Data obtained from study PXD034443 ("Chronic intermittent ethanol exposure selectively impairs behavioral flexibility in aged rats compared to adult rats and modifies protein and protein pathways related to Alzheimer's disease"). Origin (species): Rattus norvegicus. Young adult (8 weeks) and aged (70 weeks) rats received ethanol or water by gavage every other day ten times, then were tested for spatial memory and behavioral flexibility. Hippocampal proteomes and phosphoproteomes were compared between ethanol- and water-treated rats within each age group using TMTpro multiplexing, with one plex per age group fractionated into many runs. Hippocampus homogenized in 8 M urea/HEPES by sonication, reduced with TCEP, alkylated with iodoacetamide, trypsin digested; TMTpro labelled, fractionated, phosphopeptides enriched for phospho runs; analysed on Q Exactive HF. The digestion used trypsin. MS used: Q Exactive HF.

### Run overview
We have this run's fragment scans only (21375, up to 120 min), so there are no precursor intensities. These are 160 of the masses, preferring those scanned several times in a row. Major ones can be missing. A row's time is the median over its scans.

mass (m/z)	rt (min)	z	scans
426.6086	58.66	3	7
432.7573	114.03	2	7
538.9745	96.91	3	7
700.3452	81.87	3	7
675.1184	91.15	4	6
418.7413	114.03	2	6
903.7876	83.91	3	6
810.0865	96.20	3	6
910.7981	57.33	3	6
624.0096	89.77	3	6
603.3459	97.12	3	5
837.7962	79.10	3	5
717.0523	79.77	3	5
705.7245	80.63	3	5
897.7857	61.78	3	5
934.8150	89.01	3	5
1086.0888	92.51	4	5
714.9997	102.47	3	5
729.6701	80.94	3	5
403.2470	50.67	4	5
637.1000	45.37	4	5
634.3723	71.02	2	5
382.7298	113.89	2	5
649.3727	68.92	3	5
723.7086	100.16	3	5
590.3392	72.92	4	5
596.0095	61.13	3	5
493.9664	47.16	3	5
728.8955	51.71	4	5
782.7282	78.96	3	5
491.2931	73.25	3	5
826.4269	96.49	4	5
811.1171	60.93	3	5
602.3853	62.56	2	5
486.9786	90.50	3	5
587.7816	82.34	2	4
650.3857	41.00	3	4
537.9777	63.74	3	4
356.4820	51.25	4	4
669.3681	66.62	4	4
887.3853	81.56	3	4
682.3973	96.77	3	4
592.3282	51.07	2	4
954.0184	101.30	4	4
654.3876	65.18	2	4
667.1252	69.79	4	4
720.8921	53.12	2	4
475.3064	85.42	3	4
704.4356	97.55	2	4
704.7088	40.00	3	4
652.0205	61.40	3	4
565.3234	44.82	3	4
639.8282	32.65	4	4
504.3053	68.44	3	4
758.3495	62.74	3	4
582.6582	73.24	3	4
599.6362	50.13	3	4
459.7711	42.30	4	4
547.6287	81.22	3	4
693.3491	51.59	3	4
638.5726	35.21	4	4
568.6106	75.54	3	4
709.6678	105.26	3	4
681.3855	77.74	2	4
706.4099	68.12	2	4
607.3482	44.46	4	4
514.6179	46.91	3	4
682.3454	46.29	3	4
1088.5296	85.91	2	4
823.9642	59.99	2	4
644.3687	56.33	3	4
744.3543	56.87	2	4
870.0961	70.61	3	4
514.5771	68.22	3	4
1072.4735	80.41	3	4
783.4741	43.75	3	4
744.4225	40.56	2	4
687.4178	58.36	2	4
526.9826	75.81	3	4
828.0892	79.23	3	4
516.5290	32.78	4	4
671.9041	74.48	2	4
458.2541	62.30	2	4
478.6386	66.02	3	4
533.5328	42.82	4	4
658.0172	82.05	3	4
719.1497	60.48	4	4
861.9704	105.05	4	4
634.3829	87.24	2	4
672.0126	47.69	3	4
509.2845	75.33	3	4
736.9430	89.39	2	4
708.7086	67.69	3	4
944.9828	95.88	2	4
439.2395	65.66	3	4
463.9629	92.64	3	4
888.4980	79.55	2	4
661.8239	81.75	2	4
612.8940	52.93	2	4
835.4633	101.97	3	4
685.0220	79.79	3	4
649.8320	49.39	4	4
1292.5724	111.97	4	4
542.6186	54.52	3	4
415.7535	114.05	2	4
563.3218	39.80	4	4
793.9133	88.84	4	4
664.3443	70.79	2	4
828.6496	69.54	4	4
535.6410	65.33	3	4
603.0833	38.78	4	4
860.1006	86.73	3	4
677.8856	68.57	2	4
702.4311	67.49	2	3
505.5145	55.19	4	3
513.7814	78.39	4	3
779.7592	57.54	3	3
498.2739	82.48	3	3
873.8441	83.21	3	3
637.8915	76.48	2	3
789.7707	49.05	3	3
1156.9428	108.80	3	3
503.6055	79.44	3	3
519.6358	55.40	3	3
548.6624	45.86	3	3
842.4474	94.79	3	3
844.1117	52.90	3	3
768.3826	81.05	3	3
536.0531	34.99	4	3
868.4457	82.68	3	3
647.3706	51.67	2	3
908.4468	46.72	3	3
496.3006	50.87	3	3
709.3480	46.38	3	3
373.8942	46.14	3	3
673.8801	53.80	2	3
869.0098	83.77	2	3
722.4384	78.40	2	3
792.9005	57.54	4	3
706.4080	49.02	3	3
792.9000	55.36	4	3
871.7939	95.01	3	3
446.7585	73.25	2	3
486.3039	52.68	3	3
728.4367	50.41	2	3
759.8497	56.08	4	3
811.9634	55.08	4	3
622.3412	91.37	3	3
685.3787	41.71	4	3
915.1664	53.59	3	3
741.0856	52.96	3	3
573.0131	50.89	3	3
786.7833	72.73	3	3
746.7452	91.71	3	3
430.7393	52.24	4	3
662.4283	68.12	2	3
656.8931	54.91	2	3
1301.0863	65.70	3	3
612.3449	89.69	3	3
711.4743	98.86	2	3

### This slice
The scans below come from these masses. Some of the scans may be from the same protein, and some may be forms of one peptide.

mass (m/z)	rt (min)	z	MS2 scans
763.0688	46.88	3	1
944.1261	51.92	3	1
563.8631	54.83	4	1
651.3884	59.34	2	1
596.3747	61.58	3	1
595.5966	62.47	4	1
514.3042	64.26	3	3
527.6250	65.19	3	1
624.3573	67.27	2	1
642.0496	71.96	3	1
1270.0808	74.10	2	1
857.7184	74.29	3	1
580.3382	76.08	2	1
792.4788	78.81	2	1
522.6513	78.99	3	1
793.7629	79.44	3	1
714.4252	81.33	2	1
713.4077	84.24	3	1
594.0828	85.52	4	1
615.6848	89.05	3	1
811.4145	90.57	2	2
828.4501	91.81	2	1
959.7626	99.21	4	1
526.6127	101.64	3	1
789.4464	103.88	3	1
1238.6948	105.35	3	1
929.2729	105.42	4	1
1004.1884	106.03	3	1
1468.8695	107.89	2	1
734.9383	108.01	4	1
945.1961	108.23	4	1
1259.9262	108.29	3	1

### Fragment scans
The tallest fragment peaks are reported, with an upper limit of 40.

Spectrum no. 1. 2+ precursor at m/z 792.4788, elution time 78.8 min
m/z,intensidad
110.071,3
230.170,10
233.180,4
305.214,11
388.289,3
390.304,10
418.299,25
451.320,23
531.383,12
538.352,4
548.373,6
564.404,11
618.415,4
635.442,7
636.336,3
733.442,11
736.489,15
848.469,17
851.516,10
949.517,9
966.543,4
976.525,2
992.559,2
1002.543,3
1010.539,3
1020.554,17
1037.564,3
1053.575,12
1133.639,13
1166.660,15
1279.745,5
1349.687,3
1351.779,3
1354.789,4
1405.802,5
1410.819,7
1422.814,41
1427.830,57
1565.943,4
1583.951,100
Top hit: [TMTpro]-ILSDDTALK[TMTpro] (prob. 99%)
Peak assignments: 305.21 is cleaved tag, 390.30 is a_1, 418.30 is b_1, 451.32 is y_1, 531.38 is b_2, 564.40 is y_2, 618.42 is b_3, 635.44 is y_3, 733.44 is b_4, 736.49 is y_4, 848.47 is b_5, 851.52 is y_5, 949.52 is b_6, 966.54 is y_6, 992.56 is a_7, 1002.54 is b_7-H2O, 1020.55 is b_7, 1053.58 is y_7, 1133.64 is b_8, 1166.66 is y_8, 1583.95 is precursor

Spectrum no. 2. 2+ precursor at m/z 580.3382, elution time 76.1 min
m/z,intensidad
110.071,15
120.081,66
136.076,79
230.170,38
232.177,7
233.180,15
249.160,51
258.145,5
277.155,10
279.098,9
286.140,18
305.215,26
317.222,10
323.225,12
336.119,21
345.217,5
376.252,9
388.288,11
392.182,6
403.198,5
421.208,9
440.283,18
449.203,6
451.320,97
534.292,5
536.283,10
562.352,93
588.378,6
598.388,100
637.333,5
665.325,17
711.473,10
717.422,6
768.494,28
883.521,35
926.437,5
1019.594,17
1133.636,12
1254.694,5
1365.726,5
Top hit: LYDGLFK[TMTpro] (prob. 98%)
Peak assignments: 120.08 is F immonium, 136.08 is Y immonium, 249.16 is a_2, 277.16 is b_2, 279.10 is int(YD), 286.14 is int(DGL), 305.22 is cleaved tag, 336.12 is int(YDG), 392.18 is b_3, 421.21 is a_4, 449.20 is b_4, 451.32 is y_1, 598.39 is y_2, 711.47 is y_3, 768.49 is y_4, 883.52 is y_5

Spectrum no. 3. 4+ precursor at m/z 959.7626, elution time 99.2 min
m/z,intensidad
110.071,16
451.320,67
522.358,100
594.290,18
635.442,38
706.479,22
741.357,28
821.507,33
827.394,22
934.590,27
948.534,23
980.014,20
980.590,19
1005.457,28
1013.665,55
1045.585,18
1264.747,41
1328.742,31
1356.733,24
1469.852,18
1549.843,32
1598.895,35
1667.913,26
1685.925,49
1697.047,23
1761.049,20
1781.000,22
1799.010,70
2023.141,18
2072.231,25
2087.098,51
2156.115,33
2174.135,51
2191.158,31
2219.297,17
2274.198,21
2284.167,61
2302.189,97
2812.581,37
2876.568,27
Top hit: [TMTpro]-YLK[TMTpro]PETEESLC[Carbamidomethyl]QSQPSMDGILDAIAK[TMTpro] (prob. 99%)
Peak assignments: 451.32 is y_1, 522.36 is y_2, 635.44 is y_3, 706.48 is y_4, 821.51 is y_5, 934.59 is y_6, 1013.67 is b_3, 1469.85 is b_7, 1598.90 is b_8, 1667.91 is b_9-H2O, 1685.93 is b_9, 1781.00 is b_10-H2O, 1799.01 is b_10, 2087.10 is b_12, 2156.12 is b_13-H2O, 2174.14 is b_13, 2274.20 is a_14, 2284.17 is b_14-H2O, 2302.19 is b_14

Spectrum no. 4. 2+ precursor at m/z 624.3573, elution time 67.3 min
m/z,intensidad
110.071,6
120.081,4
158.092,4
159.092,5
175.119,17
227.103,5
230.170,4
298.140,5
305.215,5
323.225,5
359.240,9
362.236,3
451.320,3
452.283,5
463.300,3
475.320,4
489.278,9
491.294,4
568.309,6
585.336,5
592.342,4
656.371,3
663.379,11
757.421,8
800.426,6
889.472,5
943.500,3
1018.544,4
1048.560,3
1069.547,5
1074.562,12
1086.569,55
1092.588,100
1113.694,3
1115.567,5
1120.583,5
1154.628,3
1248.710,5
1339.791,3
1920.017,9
Top hit: [TMTpro]-WTAPEALR (prob. 80%); or [TMTpro]-WTAPEAIR (prob. 15%)
The sequence fits with Ile and with Leu.
Peak assignments, assuming the first: 158.09 is y_1-NH3, 159.09 is W immonium, 175.12 is y_1, 298.14 is int(APE), 305.22 is cleaved tag, 359.24 is y_3, 463.30 is a_1, 491.29 is b_1, 568.31 is y_5-NH3, 585.34 is y_5, 592.34 is b_2, 656.37 is y_6, 663.38 is b_3, 757.42 is y_7, 889.47 is b_5

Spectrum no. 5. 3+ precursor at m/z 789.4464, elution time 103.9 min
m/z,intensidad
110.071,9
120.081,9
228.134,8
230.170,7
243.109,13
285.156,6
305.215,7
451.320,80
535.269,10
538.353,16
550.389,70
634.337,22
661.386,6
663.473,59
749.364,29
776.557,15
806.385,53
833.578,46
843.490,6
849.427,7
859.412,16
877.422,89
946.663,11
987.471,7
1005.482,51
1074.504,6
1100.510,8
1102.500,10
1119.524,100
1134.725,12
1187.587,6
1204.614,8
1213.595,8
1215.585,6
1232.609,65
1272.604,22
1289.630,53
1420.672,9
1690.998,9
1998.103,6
Top hit: [TMTpro]-DDVDGAQNIGMLGILVK[TMTpro] (prob. 99%)
Peak assignments: 228.13 is int(NI), 243.11 is int(QN), 285.16 is int(NIG), 305.22 is cleaved tag, 451.32 is y_1, 535.27 is b_2, 550.39 is y_2, 634.34 is b_3, 663.47 is y_3, 749.36 is b_4, 776.56 is y_4, 806.39 is b_5, 833.58 is y_5, 849.43 is a_6, 859.41 is b_6-H2O, 877.42 is b_6, 946.66 is y_6, 987.47 is b_7-H2O, 1005.48 is b_7, 1102.50 is b_8-NH3, 1119.52 is b_8, 1134.73 is y_8, 1204.61 is a_9, 1215.59 is b_9-NH3, 1232.61 is b_9, 1272.60 is b_10-NH3, 1289.63 is b_10, 1420.67 is b_11

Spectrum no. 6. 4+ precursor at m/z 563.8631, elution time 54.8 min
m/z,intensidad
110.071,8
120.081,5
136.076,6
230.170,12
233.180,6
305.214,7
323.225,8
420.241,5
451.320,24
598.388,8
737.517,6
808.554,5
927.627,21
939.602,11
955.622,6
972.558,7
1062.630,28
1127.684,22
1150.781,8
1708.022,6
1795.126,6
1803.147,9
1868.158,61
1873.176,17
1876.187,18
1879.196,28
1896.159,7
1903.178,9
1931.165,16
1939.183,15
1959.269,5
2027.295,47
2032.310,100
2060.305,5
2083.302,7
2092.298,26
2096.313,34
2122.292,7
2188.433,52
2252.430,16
Top hit: [TMTpro]-K[TMTpro]AFM[Oxidation]GPLK[TMTpro]K[TMTpro] (prob. 90%)
Peak assignments: 120.08 is F immonium, 305.21 is cleaved tag, 451.32 is y_1, 737.52 is b_1, 808.55 is b_2, 927.63 is a_3, 955.62 is b_3, 1150.78 is y_5, 2252.43 is precursor

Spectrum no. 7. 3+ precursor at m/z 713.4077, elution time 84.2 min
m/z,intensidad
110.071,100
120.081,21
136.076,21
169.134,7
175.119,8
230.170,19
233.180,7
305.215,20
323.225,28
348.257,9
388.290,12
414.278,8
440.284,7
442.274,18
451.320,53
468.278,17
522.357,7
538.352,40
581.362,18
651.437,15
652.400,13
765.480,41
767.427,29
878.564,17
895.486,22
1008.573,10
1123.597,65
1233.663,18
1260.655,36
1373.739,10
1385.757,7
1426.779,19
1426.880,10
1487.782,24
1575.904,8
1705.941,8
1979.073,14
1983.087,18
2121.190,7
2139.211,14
Top hit: [TMTpro]-YIADQLDHLNISK[TMTpro] (prob. 99%)
Peak assignments: 110.07 is H immonium, 136.08 is Y immonium, 305.22 is cleaved tag, 440.28 is a_1, 451.32 is y_1, 468.28 is b_1, 538.35 is y_2, 581.36 is b_2, 651.44 is y_3, 652.40 is b_3, 765.48 is y_4, 767.43 is b_4, 878.56 is y_5, 895.49 is b_5, 1008.57 is b_6, 1123.60 is b_7, 1260.66 is b_8, 1373.74 is b_9, 1487.78 is b_10

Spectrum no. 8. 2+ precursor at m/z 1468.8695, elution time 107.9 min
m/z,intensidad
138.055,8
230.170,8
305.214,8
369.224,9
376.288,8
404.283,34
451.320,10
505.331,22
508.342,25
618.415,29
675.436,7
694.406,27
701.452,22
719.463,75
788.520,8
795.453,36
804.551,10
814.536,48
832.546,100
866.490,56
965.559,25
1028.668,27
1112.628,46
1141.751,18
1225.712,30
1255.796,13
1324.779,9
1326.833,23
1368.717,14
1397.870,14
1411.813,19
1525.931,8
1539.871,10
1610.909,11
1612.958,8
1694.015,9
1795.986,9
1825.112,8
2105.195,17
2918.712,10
Top hit: [TMTpro]-VTLTLPVLNAAQSVIFVATGEGK[TMTpro] (prob. 99%)
Peak assignments: 305.21 is cleaved tag, 376.29 is a_1, 404.28 is b_1, 451.32 is y_1, 505.33 is b_2, 508.34 is y_2, 618.42 is b_3, 694.41 is y_4, 701.45 is b_4-H2O, 719.46 is b_4, 795.45 is y_5, 804.55 is a_5, 814.54 is b_5-H2O, 832.55 is b_5, 866.49 is y_6, 965.56 is y_7, 1028.67 is b_7, 1112.63 is y_8, 1141.75 is b_8, 1225.71 is y_9, 1255.80 is b_9, 1324.78 is y_10, 1326.83 is b_10, 1397.87 is b_11, 1411.81 is y_11, 1525.93 is b_12, 1539.87 is y_12, 1610.91 is y_13, 1612.96 is b_13, 1694.02 is b_14-H2O, 1795.99 is y_15, 1825.11 is b_15, 2105.20 is y_18

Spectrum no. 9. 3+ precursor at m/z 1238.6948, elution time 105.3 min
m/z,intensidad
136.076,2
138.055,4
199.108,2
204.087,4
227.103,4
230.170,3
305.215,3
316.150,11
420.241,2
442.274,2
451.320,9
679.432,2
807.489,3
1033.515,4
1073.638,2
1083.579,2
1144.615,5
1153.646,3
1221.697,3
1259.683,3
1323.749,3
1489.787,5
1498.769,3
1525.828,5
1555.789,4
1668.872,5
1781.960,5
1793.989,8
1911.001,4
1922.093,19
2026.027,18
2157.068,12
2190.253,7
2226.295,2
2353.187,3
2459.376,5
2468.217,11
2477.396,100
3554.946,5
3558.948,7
Top hit: [TMTpro]-DIQEGADILMVK[TMTpro]PGLPYLDMVQEVK[TMTpro] (prob. 90%)
Peak assignments: 136.08 is Y immonium, 305.22 is cleaved tag, 420.24 is b_1, 451.32 is y_1, 679.43 is y_3, 807.49 is y_4, 1033.52 is b_7, 1259.68 is b_9, 1489.79 is b_11, 1525.83 is y_10, 1922.09 is b_12

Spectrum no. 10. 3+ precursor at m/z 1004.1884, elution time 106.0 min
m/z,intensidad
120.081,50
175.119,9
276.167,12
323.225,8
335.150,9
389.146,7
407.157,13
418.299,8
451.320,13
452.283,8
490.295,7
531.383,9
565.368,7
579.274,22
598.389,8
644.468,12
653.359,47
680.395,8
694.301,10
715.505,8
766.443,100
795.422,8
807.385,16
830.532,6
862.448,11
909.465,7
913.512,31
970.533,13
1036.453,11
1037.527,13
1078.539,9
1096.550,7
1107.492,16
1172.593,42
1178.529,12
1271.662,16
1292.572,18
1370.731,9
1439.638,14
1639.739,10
Top hit: [TMTpro]-AEVEEFSFITQLSGLTDHLPVAM[Oxidation]R (prob. 60%); or [TMTpro]-IRENMASLQSNPQQQELFRNFR (prob. 15%); or something else (prob. 25%)
Another sequence also explains some of the peaks.
Peak assignments, assuming the first: 120.08 is F immonium, 175.12 is y_1, 862.45 is b_5, 1037.53 is y_9-H2O, 1078.54 is b_7-H2O, 1096.55 is b_7

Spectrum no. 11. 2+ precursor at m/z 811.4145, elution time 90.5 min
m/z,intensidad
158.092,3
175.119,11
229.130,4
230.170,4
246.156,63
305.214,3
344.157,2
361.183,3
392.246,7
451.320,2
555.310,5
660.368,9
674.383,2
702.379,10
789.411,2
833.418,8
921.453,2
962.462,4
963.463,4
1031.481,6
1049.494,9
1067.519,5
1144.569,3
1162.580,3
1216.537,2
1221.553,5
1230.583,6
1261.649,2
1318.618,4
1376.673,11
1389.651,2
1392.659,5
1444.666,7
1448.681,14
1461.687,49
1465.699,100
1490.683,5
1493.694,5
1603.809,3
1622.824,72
Top hit: [TMTpro]-SYFMESLVDAR (prob. 99%)
Peak assignments: 158.09 is y_1-NH3, 175.12 is y_1, 229.13 is y_2-NH3, 246.16 is y_2, 305.21 is cleaved tag, 344.16 is y_3-NH3, 361.18 is y_3, 392.25 is b_1, 555.31 is b_2, 660.37 is y_6, 674.38 is a_3, 702.38 is b_3, 789.41 is y_7, 833.42 is b_4, 962.46 is b_5, 963.46 is b_5 isotope, 1031.48 is b_6-H2O, 1049.49 is b_6, 1067.52 is y_9, 1144.57 is b_7-H2O, 1162.58 is b_7, 1230.58 is y_10, 1261.65 is b_8, 1376.67 is b_9

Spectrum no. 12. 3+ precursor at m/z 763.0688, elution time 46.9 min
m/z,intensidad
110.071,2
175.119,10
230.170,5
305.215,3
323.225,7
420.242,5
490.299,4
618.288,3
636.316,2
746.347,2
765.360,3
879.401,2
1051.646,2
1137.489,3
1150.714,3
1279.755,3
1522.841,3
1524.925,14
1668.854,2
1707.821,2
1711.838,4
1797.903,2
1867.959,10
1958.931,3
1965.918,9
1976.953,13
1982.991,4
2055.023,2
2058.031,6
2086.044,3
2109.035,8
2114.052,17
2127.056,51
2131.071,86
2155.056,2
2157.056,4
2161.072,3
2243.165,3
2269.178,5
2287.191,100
Top hit: [TMTpro]-DSEENEEVK[TMTpro]ETTLR (prob. 90%)
Peak assignments: 175.12 is y_1, 305.22 is cleaved tag, 420.24 is b_1, 490.30 is y_4, 636.32 is b_3, 765.36 is b_4, 879.40 is b_5, 1051.65 is y_6, 1137.49 is b_7, 1150.71 is y_7, 1279.76 is y_8, 1522.84 is y_10, 1668.85 is b_9, 1797.90 is b_10, 1867.96 is y_13, 2287.19 is precursor

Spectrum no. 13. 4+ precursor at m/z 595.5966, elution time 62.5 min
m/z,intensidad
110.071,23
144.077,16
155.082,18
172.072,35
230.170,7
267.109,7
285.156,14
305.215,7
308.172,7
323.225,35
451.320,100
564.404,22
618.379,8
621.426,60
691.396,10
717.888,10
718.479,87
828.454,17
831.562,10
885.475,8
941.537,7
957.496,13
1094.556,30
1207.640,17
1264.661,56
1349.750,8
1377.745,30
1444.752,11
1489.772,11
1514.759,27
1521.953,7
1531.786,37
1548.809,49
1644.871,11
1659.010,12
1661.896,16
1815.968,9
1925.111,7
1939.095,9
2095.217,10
Top hit: [TMTpro]-NGIGIHEHASIDLPGIK[TMTpro] (prob. 90%)
Peak assignments: 110.07 is H immonium, 155.08 is int(PG), 267.11 is int(HE), 305.22 is cleaved tag, 308.17 is int(GIH), 451.32 is y_1, 564.40 is y_2, 621.43 is y_3, 718.48 is y_4, 831.56 is y_5, 1531.79 is b_12-NH3, 1548.81 is b_12, 1644.87 is b_13-NH3, 1661.90 is b_13, 1815.97 is b_15

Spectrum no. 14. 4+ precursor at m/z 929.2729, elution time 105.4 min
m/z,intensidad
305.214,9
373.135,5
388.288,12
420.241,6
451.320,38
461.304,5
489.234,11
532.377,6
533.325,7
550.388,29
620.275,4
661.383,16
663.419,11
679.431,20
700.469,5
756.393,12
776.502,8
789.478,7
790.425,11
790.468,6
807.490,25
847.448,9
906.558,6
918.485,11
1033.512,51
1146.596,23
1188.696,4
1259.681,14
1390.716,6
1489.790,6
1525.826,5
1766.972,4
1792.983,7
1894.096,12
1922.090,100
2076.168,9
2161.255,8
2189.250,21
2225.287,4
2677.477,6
Same neutral mass as scan 9, in a different charge state and at about the same time. Recurring here: scan 9's b_7, b_9, b_11, b_12, y_1, y_3, y_4 and y_10.
Top hit: [TMTpro]-DIQEGADILMVK[TMTpro]PGLPYLDMVQEVK[TMTpro] (prob. 99%)
Peak assignments: 305.21 is cleaved tag, 373.14 is int(EGAD), 420.24 is b_1, 451.32 is y_1, 489.23 is int(PYLD), 532.38 is y_2-H2O, 533.33 is b_2, 550.39 is y_2, 620.28 is int(PYLDM), 661.38 is b_3, 663.42 is int(MVK[TMTpro]), 679.43 is y_3, 700.47 is int(K[TMTpro]PGL), 776.50 is int(LMVK[TMTpro]), 789.48 is y_4-H2O, 790.43 is b_4, 790.47 is y_4-NH3, 807.49 is y_4, 847.45 is b_5, 906.56 is y_5, 918.49 is b_6, 1033.51 is b_7, 1146.60 is b_8, 1259.68 is b_9, 1390.72 is b_10, 1489.79 is b_11, 1525.83 is y_10, 1792.98 is y_13, 1894.10 is a_12, 1922.09 is b_12, 2076.17 is b_14, 2161.26 is a_15, 2189.25 is b_15, 2225.29 is y_14, 2677.48 is b_19

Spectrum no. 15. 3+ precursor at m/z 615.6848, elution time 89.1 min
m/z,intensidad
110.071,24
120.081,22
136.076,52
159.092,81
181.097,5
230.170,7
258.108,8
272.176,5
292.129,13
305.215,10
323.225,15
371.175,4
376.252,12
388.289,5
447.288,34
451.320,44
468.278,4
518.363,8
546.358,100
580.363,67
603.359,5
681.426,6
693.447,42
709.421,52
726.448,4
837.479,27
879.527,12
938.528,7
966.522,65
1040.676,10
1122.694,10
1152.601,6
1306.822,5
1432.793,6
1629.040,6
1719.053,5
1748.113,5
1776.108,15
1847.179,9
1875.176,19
Top hit: [TMTpro]-AAVYQEWLEK[TMTpro] (prob. 99%)
Peak assignments: 136.08 is Y immonium, 159.09 is W immonium, 258.11 is int(QE), 292.13 is int(YQ), 305.22 is cleaved tag, 376.25 is b_1, 447.29 is b_2, 451.32 is y_1, 518.36 is a_3, 546.36 is b_3, 580.36 is y_2, 681.43 is a_4, 693.45 is y_3, 709.42 is b_4, 837.48 is b_5, 879.53 is y_4, 938.53 is a_6, 966.52 is b_6, 1152.60 is b_7

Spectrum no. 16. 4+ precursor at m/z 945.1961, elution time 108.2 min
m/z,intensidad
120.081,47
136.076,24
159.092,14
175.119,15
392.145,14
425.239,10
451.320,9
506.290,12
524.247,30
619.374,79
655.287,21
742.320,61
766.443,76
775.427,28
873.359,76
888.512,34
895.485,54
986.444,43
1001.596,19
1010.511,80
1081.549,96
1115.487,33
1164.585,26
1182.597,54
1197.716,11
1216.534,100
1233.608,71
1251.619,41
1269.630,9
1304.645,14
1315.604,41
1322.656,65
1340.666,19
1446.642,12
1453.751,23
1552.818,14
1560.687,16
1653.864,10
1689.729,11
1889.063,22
Top hit: [TMTpro]-SNLFEDATSALVTGQSYENMVTEIMSMGYER (prob. 99%)
Peak assignments: 120.08 is F immonium, 136.08 is Y immonium, 175.12 is y_1, 392.15 is int(FED), 506.29 is b_2, 524.25 is y_4, 619.37 is b_3, 655.29 is y_5, 742.32 is y_6, 766.44 is b_4, 873.36 is y_7, 895.49 is b_5, 986.44 is y_8, 1010.51 is b_6, 1081.55 is b_7, 1115.49 is y_9, 1164.59 is b_8-H2O, 1182.60 is b_8, 1216.53 is y_10, 1251.62 is b_9-H2O, 1269.63 is b_9, 1315.60 is y_11, 1322.66 is b_10-H2O, 1340.67 is b_10, 1446.64 is y_12, 1453.75 is b_11, 1552.82 is b_12, 1560.69 is y_13, 1653.86 is b_13, 1689.73 is y_14

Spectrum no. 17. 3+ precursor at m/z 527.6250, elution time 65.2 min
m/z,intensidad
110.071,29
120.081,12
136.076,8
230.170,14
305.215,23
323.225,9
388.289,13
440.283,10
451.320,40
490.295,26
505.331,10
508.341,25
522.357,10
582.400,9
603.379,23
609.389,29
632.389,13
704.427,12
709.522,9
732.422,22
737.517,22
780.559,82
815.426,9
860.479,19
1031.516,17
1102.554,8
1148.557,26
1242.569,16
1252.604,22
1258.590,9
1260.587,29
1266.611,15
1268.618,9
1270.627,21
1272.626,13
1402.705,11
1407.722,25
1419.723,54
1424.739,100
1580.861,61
Top hit: [TMTpro]-EVVMDDHK[TMTpro] (prob. 50%); or something else (prob. 50%)
Peak assignments: 110.07 is H immonium, 305.22 is cleaved tag, 451.32 is y_1, 505.33 is a_2, 632.39 is b_3, 1031.52 is y_6-NH3, 1580.86 is precursor

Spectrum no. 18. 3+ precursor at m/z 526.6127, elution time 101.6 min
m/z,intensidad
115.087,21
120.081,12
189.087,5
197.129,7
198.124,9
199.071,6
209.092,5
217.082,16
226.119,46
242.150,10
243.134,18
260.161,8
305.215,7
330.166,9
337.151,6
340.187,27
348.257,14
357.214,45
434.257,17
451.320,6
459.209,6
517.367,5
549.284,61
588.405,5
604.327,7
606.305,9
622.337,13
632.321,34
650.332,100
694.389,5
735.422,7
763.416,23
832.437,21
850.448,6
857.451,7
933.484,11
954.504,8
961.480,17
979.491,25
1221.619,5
Top hit: [TMTpro]-EDTLSELEPQL (prob. 99%)
Peak assignments: 189.09 is int(DT-CO), 198.12 is int(PQ-CO), 199.07 is int(DT-H2O), 217.08 is int(DT), 226.12 is int(PQ), 242.15 is y_2-H2O, 243.13 is y_2-NH3, 260.16 is y_2, 305.22 is cleaved tag, 330.17 is int(DTL), 340.19 is y_3-NH3, 357.21 is y_3, 434.26 is b_1, 459.21 is int(SELE), 549.28 is b_2, 622.34 is a_3, 632.32 is b_3-H2O, 650.33 is b_3, 735.42 is a_4, 763.42 is b_4, 832.44 is b_5-H2O, 850.45 is b_5, 961.48 is b_6-H2O, 979.49 is b_6, 1221.62 is b_8

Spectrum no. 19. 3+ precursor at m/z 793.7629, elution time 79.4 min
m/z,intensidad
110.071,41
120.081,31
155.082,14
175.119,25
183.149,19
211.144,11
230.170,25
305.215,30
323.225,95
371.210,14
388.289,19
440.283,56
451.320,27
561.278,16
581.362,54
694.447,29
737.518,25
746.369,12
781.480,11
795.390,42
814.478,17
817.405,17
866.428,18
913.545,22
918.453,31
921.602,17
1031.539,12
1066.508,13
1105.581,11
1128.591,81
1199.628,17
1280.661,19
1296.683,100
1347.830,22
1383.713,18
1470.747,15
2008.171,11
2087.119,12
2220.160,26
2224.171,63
Top hit: [TMTpro]-YLLSQSSPAPLTAAEEELR (prob. 99%)
Peak assignments: 175.12 is y_1, 183.15 is int(PL-CO), 211.14 is int(PL), 305.22 is cleaved tag, 440.28 is a_1, 581.36 is b_2, 694.45 is b_3, 746.37 is y_6, 781.48 is b_4, 817.41 is y_7, 918.45 is y_8, 1031.54 is y_9, 1128.59 is y_10, 1199.63 is y_11, 1296.68 is y_12, 1383.71 is y_13, 1470.75 is y_14

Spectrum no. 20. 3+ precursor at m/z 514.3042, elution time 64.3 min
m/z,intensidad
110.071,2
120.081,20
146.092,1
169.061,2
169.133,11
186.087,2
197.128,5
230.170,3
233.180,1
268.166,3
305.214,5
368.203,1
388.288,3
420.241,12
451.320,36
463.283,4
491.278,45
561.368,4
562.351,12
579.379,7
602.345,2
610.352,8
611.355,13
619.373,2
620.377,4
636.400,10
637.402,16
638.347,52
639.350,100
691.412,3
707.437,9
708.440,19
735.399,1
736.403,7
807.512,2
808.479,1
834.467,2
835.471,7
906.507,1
Top hit: [TMTpro]-DAFPVAGQK[TMTpro] (prob. 99%)
Peak assignments: 120.08 is F immonium, 169.13 is int(PV-CO), 186.09 is int(GQ), 197.13 is int(PV), 268.17 is int(PVA), 305.21 is cleaved tag, 420.24 is b_1, 451.32 is y_1, 463.28 is a_2, 491.28 is b_2, 561.37 is y_2-H2O, 562.35 is y_2-NH3, 579.38 is y_2, 610.35 is a_3, 619.37 is y_3-NH3, 636.40 is y_3, 638.35 is b_3, 707.44 is y_4, 735.40 is b_4, 834.47 is b_5

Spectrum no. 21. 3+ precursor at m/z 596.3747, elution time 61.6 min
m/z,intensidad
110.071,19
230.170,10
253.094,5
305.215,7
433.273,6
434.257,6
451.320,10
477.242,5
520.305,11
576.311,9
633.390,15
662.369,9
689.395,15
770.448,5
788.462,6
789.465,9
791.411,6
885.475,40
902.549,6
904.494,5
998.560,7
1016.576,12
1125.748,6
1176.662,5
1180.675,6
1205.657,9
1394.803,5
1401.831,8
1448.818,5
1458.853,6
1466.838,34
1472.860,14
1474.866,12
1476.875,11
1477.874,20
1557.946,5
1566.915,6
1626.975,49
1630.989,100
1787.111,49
Top hit: [TMTpro]-ELDELK[TMTpro]K[TMTpro] (prob. 80%); or something else (prob. 20%)
Peak assignments: 305.22 is cleaved tag, 434.26 is b_1, 451.32 is y_1, 662.37 is b_3, 791.41 is b_4, 904.49 is b_5, 1125.75 is y_4, 1787.11 is precursor
Likely co-fragmented peptide: [TMTpro]-SQIHDIVLVGGSTR (3+, m/z 596.01): 477.24 is y_5, 520.31 is b_2, 576.31 is y_6, 633.39 is b_3, 689.40 is y_7, 770.45 is b_4, 788.46 is y_8, 885.48 is b_5, 998.56 is b_6, 1016.58 is y_10

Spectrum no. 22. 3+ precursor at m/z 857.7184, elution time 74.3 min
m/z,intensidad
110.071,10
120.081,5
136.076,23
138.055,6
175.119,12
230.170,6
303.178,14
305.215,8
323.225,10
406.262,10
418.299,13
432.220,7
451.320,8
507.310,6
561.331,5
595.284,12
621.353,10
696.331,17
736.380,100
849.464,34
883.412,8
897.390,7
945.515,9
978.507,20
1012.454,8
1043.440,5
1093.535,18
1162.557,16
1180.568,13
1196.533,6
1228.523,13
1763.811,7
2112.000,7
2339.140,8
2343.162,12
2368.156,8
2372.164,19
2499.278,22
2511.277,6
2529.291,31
Top hit: [TMTpro]-TTNDLEDSYGQEW[Dioxidation]TYEQR (prob. 85%); or something else (prob. 15%)
Peak assignments: 136.08 is Y immonium, 175.12 is y_1, 303.18 is y_2, 305.22 is cleaved tag, 406.26 is b_1, 432.22 is y_3, 507.31 is b_2, 595.28 is y_4, 621.35 is b_3, 696.33 is y_5, 736.38 is b_4, 849.46 is b_5, 978.51 is b_6, 1043.44 is y_7, 1093.54 is b_7, 1162.56 is b_8-H2O, 1180.57 is b_8, 1228.52 is y_9

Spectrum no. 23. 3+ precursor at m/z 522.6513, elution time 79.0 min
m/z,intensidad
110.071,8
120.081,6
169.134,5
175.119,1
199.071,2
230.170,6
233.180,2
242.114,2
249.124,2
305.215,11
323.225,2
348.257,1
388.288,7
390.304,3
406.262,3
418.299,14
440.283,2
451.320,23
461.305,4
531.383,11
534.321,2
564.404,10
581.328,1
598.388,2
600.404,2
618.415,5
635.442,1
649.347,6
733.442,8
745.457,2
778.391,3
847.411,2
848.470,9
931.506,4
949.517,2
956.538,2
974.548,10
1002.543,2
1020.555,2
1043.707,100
Relative to scan 1, this peptide measures about 18.01 Da lighter. Shared peaks include that scan's b_1, b_2, b_3, b_4, b_5, y_1, y_2 and y_3. Moved by the same mass: scan 1's b_6 to 931.51, b_7 to 1002.54.
Top hit: [TMTpro]-ILSDDT[Dehydrated]ALK[TMTpro] (prob. 90%)
Peak assignments: 305.22 is cleaved tag, 390.30 is a_1, 418.30 is b_1, 451.32 is y_1, 531.38 is b_2, 564.40 is y_2, 600.40 is b_3-H2O, 618.42 is b_3, 635.44 is y_3, 733.44 is b_4, 848.47 is b_5, 931.51 is b_6, 974.55 is a_7, 1002.54 is b_7

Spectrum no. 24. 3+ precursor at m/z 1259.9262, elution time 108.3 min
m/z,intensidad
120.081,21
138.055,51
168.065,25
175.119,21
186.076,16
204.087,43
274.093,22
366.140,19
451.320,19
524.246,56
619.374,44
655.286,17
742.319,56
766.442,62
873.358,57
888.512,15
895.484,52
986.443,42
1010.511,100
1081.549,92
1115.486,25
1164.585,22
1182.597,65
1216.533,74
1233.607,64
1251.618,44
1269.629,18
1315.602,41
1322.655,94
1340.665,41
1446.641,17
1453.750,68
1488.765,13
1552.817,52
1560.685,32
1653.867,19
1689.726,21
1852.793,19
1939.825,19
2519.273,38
The same neutral mass as scan 16, in a different charge state and at about the same time. The peaks in common include scan 16's y_7, y_8, y_9, y_10, y_11, y_12, y_13 and y_14.
Top hit: [TMTpro]-SNLFEDATSALVTGQSYENMVTEIMSMGYER (prob. 99%)
Peak assignments: 120.08 is F immonium, 175.12 is y_1, 524.25 is y_4, 619.37 is b_3, 655.29 is y_5, 742.32 is y_6, 766.44 is b_4, 873.36 is y_7, 895.48 is b_5, 986.44 is y_8, 1010.51 is b_6, 1081.55 is b_7, 1115.49 is y_9, 1164.59 is b_8-H2O, 1182.60 is b_8, 1216.53 is y_10, 1251.62 is b_9-H2O, 1269.63 is b_9, 1315.60 is y_11, 1322.66 is b_10-H2O, 1340.67 is b_10, 1446.64 is y_12, 1453.75 is b_11, 1552.82 is b_12, 1560.69 is y_13, 1653.87 is b_13, 1689.73 is y_14, 1852.79 is y_15, 1939.83 is y_16

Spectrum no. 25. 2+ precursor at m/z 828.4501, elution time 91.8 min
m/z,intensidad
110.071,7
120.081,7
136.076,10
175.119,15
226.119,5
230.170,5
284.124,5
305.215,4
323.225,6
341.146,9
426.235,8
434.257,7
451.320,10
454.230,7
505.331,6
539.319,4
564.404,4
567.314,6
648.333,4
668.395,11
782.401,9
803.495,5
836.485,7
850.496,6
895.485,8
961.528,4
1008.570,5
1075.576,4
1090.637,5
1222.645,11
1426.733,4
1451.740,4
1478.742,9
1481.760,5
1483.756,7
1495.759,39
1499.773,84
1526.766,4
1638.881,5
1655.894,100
Top hit: [TMTpro]-EFSNLISLGTDR (prob. 99%)
Peak assignments: 120.08 is F immonium, 175.12 is y_1, 305.22 is cleaved tag, 434.26 is b_1, 648.33 is y_6, 782.40 is b_4, 895.49 is b_5, 1008.57 is b_6, 1075.58 is y_10, 1222.65 is y_11, 1655.89 is precursor

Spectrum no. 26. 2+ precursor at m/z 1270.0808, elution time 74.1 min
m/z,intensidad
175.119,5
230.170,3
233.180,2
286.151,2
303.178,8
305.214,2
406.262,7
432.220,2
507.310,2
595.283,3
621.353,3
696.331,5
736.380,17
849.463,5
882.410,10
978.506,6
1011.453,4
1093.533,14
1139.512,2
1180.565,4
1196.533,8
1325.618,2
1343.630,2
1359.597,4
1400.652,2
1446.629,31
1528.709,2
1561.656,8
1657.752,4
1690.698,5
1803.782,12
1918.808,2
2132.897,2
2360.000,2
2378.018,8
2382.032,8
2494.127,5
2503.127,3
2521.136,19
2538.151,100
Compared with scan 22, this peptide measures about 31.99 Da lighter. Shared peaks include that scan's b_6, b_7, b_8, y_1, y_2, y_3, y_4 and y_5. Shifted by that mass: that scan's y_7 to 1011.45, y_9 to 1196.53.
Top hit: [TMTpro]-TTNDLEDSYGQEWTYEQR (prob. 99%)
Peak assignments: 175.12 is y_1, 286.15 is y_2-NH3, 303.18 is y_2, 305.21 is cleaved tag, 406.26 is b_1, 432.22 is y_3, 507.31 is b_2, 595.28 is y_4, 621.35 is b_3, 696.33 is y_5, 736.38 is b_4, 849.46 is b_5, 882.41 is y_6, 978.51 is b_6, 1011.45 is y_7, 1093.53 is b_7, 1139.51 is y_8, 1180.57 is b_8, 1196.53 is y_9, 1325.62 is b_9-H2O, 1343.63 is b_9, 1359.60 is y_10, 1400.65 is b_10, 1446.63 is y_11, 1528.71 is b_11, 1561.66 is y_12, 1657.75 is b_12, 1690.70 is y_13, 1803.78 is y_14, 1918.81 is y_15

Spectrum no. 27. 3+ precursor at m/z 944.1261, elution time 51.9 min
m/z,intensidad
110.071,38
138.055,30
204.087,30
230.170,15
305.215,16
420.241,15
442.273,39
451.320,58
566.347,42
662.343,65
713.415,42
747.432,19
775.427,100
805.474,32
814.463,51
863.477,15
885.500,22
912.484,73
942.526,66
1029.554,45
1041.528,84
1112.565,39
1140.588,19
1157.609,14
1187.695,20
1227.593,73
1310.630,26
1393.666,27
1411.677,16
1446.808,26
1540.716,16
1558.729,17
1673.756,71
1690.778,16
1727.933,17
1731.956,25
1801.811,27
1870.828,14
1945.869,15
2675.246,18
Top hit: [TMTpro]-DNQIHEADTTEDQSGATFDK[TMTpro] (prob. 99%)
Peak assignments: 110.07 is H immonium, 305.22 is cleaved tag, 420.24 is b_1, 451.32 is y_1, 566.35 is y_2, 662.34 is b_3, 713.42 is y_3, 747.43 is a_4, 775.43 is b_4, 814.46 is y_4, 885.50 is y_5, 912.48 is b_5, 942.53 is y_6, 1029.55 is y_7, 1041.53 is b_6, 1112.57 is b_7, 1140.59 is y_8-NH3, 1157.61 is y_8, 1227.59 is b_8, 1310.63 is b_9-H2O, 1411.68 is b_10-H2O, 1540.72 is b_11-H2O, 1558.73 is b_11, 1673.76 is b_12, 1801.81 is b_13, 1870.83 is b_14-H2O, 1945.87 is b_15

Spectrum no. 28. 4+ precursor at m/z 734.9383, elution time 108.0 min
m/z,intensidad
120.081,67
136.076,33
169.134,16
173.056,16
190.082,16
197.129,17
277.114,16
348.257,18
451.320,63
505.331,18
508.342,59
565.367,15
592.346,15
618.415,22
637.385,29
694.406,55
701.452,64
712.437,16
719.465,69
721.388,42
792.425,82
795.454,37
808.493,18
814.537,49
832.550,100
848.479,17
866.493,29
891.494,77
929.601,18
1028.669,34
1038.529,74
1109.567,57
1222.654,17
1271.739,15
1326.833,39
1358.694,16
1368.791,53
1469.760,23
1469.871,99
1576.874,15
Same neutral mass as scan 8, in a different charge state and at about the same time. The peaks in common include scan 8's b_5, b_7, b_10, y_1, y_2, y_4, y_5 and y_6.
Top hit: [TMTpro]-VTLTLPVLNAAQSVIFVATGEGK[TMTpro] (prob. 99%)
Peak assignments: 120.08 is F immonium, 169.13 is int(PV-CO), 197.13 is int(PV), 451.32 is y_1, 505.33 is b_2, 508.34 is y_2, 618.42 is b_3, 637.39 is y_3, 694.41 is y_4, 701.45 is b_4-H2O, 719.47 is b_4, 795.45 is y_5, 814.54 is b_5-H2O, 832.55 is b_5, 848.48 is y_6-H2O, 866.49 is y_6, 929.60 is b_6, 1028.67 is b_7, 1326.83 is b_10

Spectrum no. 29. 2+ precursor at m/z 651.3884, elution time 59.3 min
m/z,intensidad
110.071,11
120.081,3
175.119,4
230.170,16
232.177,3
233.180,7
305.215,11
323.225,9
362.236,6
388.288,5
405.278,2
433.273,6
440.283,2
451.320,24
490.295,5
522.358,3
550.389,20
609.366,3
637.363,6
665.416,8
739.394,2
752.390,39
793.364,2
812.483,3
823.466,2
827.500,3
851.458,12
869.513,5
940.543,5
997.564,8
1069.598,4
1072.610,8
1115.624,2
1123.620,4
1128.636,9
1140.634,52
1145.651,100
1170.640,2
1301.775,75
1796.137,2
Top hit: [TMTpro]-GAGFDVK[TMTpro] (prob. 99%)
Peak assignments: 120.08 is F immonium, 305.22 is cleaved tag, 362.24 is b_1, 405.28 is a_2, 433.27 is b_2, 451.32 is y_1, 490.30 is b_3, 550.39 is y_2, 609.37 is a_4, 637.36 is b_4, 665.42 is y_3, 752.39 is b_5, 812.48 is y_4, 823.47 is a_6, 851.46 is b_6, 869.51 is y_5, 940.54 is y_6, 1301.78 is precursor

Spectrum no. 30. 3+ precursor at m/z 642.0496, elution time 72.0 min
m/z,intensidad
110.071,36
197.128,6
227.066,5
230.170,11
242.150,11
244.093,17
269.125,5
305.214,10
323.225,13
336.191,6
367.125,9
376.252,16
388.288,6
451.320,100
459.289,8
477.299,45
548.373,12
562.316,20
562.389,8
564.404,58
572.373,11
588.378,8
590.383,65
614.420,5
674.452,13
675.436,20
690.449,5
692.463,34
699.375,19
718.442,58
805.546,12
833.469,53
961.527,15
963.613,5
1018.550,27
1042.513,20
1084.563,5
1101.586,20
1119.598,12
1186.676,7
Top hit: [TMTpro]-ATIQDQGTLQIK[TMTpro] (prob. 99%)
Peak assignments: 242.15 is int(IQ), 244.09 is int(QD), 305.21 is cleaved tag, 376.25 is b_1, 451.32 is y_1, 459.29 is b_2-H2O, 477.30 is b_2, 562.39 is a_3, 564.40 is y_2, 572.37 is b_3-H2O, 590.38 is b_3, 674.45 is y_3-H2O, 675.44 is y_3-NH3, 690.45 is a_4, 692.46 is y_3, 718.44 is b_4, 805.55 is y_4, 833.47 is b_5, 961.53 is b_6, 963.61 is y_6, 1018.55 is b_7, 1101.59 is b_8-H2O, 1119.60 is b_8

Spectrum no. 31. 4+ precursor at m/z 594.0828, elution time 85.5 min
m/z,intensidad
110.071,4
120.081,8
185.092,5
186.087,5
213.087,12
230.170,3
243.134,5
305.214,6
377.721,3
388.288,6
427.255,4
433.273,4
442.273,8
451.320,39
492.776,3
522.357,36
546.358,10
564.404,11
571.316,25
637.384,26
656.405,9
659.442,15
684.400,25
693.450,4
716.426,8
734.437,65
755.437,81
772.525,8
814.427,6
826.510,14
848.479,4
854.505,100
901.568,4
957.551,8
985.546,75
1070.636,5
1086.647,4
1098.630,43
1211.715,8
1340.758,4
Top hit: [TMTpro]-HEIAVMLLEGGANPDAK[TMTpro] (prob. 99%)
Peak assignments: 110.07 is H immonium, 185.09 is int(PD-CO), 186.09 is int(AN), 213.09 is int(PD), 243.13 is int(EI), 305.21 is cleaved tag, 442.27 is b_1, 451.32 is y_1, 522.36 is y_2, 571.32 is b_2, 637.38 is y_3, 656.41 is a_3, 684.40 is b_3, 716.43 is y_4-H2O, 734.44 is y_4, 755.44 is b_4, 826.51 is a_5, 848.48 is y_5, 854.51 is b_5, 957.55 is a_6, 985.55 is b_6, 1070.64 is a_7, 1098.63 is b_7, 1211.72 is b_8, 1340.76 is b_9

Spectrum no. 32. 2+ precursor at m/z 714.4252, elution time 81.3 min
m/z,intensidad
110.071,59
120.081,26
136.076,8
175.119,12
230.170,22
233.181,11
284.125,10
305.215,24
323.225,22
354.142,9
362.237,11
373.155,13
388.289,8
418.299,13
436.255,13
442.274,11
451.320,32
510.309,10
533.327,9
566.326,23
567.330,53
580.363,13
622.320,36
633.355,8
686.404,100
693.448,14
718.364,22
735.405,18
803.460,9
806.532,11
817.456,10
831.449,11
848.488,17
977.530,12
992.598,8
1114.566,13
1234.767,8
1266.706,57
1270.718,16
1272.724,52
Top hit: [TMTpro]-MADILEK[TMTpro] (prob. 99%)
Peak assignments: 305.22 is cleaved tag, 436.26 is b_1, 451.32 is y_1, 580.36 is y_2, 622.32 is b_3, 693.45 is y_3, 735.41 is b_4, 806.53 is y_4, 848.49 is b_5, 977.53 is b_6, 992.60 is y_6

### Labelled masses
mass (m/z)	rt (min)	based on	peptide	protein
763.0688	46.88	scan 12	[TMTpro]-DSEENEEVK[TMTpro]ETTLR	Cdkl5
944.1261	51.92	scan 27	[TMTpro]-DNQIHEADTTEDQSGATFDK[TMTpro]	Atp1a2
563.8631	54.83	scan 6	[TMTpro]-K[TMTpro]AFM[Oxidation]GPLK[TMTpro]K[TMTpro]	Rpl3
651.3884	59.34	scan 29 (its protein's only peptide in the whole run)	[TMTpro]-GAGFDVK[TMTpro]	Cacna1c (rests on one peptide)
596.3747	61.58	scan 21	[TMTpro]-ELDELK[TMTpro]K[TMTpro] (uncertain)	Atp1a2, if the peptide is right
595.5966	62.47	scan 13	[TMTpro]-NGIGIHEHASIDLPGIK[TMTpro]	Ddb1
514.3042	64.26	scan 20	[TMTpro]-DAFPVAGQK[TMTpro]	Rad23b
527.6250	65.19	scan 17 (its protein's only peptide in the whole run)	[TMTpro]-EVVMDDHK[TMTpro] (uncertain)	Atp1a4, if the peptide is right (rests on one peptide)
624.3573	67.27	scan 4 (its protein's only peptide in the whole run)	[TMTpro]-WTAPEALR (I or L uncertain)	Csk (or a close relative) (rests on one peptide)
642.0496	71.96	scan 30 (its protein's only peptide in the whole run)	[TMTpro]-ATIQDQGTLQIK[TMTpro]	Robo2 (rests on one peptide)
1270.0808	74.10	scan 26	[TMTpro]-TTNDLEDSYGQEWTYEQR	Atp1a2
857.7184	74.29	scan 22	[TMTpro]-TTNDLEDSYGQEW[Dioxidation]TYEQR	Atp1a2
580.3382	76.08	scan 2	LYDGLFK[TMTpro]	Ddb1
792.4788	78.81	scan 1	[TMTpro]-ILSDDTALK[TMTpro]	Rad23b
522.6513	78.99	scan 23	[TMTpro]-ILSDDT[Dehydrated]ALK[TMTpro]	Rad23b
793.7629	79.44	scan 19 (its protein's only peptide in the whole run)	[TMTpro]-YLLSQSSPAPLTAAEEELR	Twf1 (rests on one peptide)
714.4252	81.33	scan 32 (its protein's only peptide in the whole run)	[TMTpro]-MADILEK[TMTpro]	Gramd4 (rests on one peptide)
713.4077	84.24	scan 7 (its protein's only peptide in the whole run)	[TMTpro]-YIADQLDHLNISK[TMTpro]	Mrpl57 (rests on one peptide)
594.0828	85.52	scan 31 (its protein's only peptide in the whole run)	[TMTpro]-HEIAVMLLEGGANPDAK[TMTpro]	Psmd10 (rests on one peptide)
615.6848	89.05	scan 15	[TMTpro]-AAVYQEWLEK[TMTpro]	Map9
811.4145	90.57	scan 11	[TMTpro]-SYFMESLVDAR	Ppfia3
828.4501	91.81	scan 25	[TMTpro]-EFSNLISLGTDR	Ppfia3
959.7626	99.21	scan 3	[TMTpro]-YLK[TMTpro]PETEESLC[Carbamidomethyl]QSQPSMDGILDAIAK[TMTpro]	Exoc3
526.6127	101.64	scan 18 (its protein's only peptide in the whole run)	[TMTpro]-EDTLSELEPQL	Inpp5k (rests on one peptide)
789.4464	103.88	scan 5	[TMTpro]-DDVDGAQNIGMLGILVK[TMTpro]	Hdhd2
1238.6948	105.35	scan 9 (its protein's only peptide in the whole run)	[TMTpro]-DIQEGADILMVK[TMTpro]PGLPYLDMVQEVK[TMTpro]	Alad (rests on one peptide)
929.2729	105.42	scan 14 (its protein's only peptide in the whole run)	[TMTpro]-DIQEGADILMVK[TMTpro]PGLPYLDMVQEVK[TMTpro]	Alad (rests on one peptide)
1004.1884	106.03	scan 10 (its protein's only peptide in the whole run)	[TMTpro]-AEVEEFSFITQLSGLTDHLPVAM[Oxidation]R (uncertain)	Smpd3, if the peptide is right (rests on one peptide)
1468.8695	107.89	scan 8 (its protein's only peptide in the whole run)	[TMTpro]-VTLTLPVLNAAQSVIFVATGEGK[TMTpro]	Pgls (rests on one peptide)
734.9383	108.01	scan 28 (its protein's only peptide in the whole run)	[TMTpro]-VTLTLPVLNAAQSVIFVATGEGK[TMTpro]	Pgls (rests on one peptide)
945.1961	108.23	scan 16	[TMTpro]-SNLFEDATSALVTGQSYENMVTEIMSMGYER	Rad23b
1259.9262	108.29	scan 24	[TMTpro]-SNLFEDATSALVTGQSYENMVTEIMSMGYER	Rad23b

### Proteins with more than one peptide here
- Scans 1, 16, 20, 23 and 24: 3 peptides of UV excision repair protein RAD23 homolog B (Rad23b, Q4KMA2). These scans cover residues 37-45, 52-60 and 174-204 of its 415 residues.
- Scans 2 and 13: 2 peptides of DNA damage-binding protein 1 (Ddb1, Q9ESW0). These scans cover residues 135-141 and 392-408 of its 1140 residues.
- Scans 11 and 25: 2 peptides of Liprin-alpha-3 (Ppfia3, Q91Z79). These scans cover residues 970-980 and 1101-1112 of its 1192 residues.
- Scans 22, 26 and 27: 2 peptides of Sodium/potassium-transporting ATPase subunit alpha-2 (Atp1a2, P06686). These scans cover residues 392-411 and 891-908 of its 1020 residues. Scan 21 may belong here too.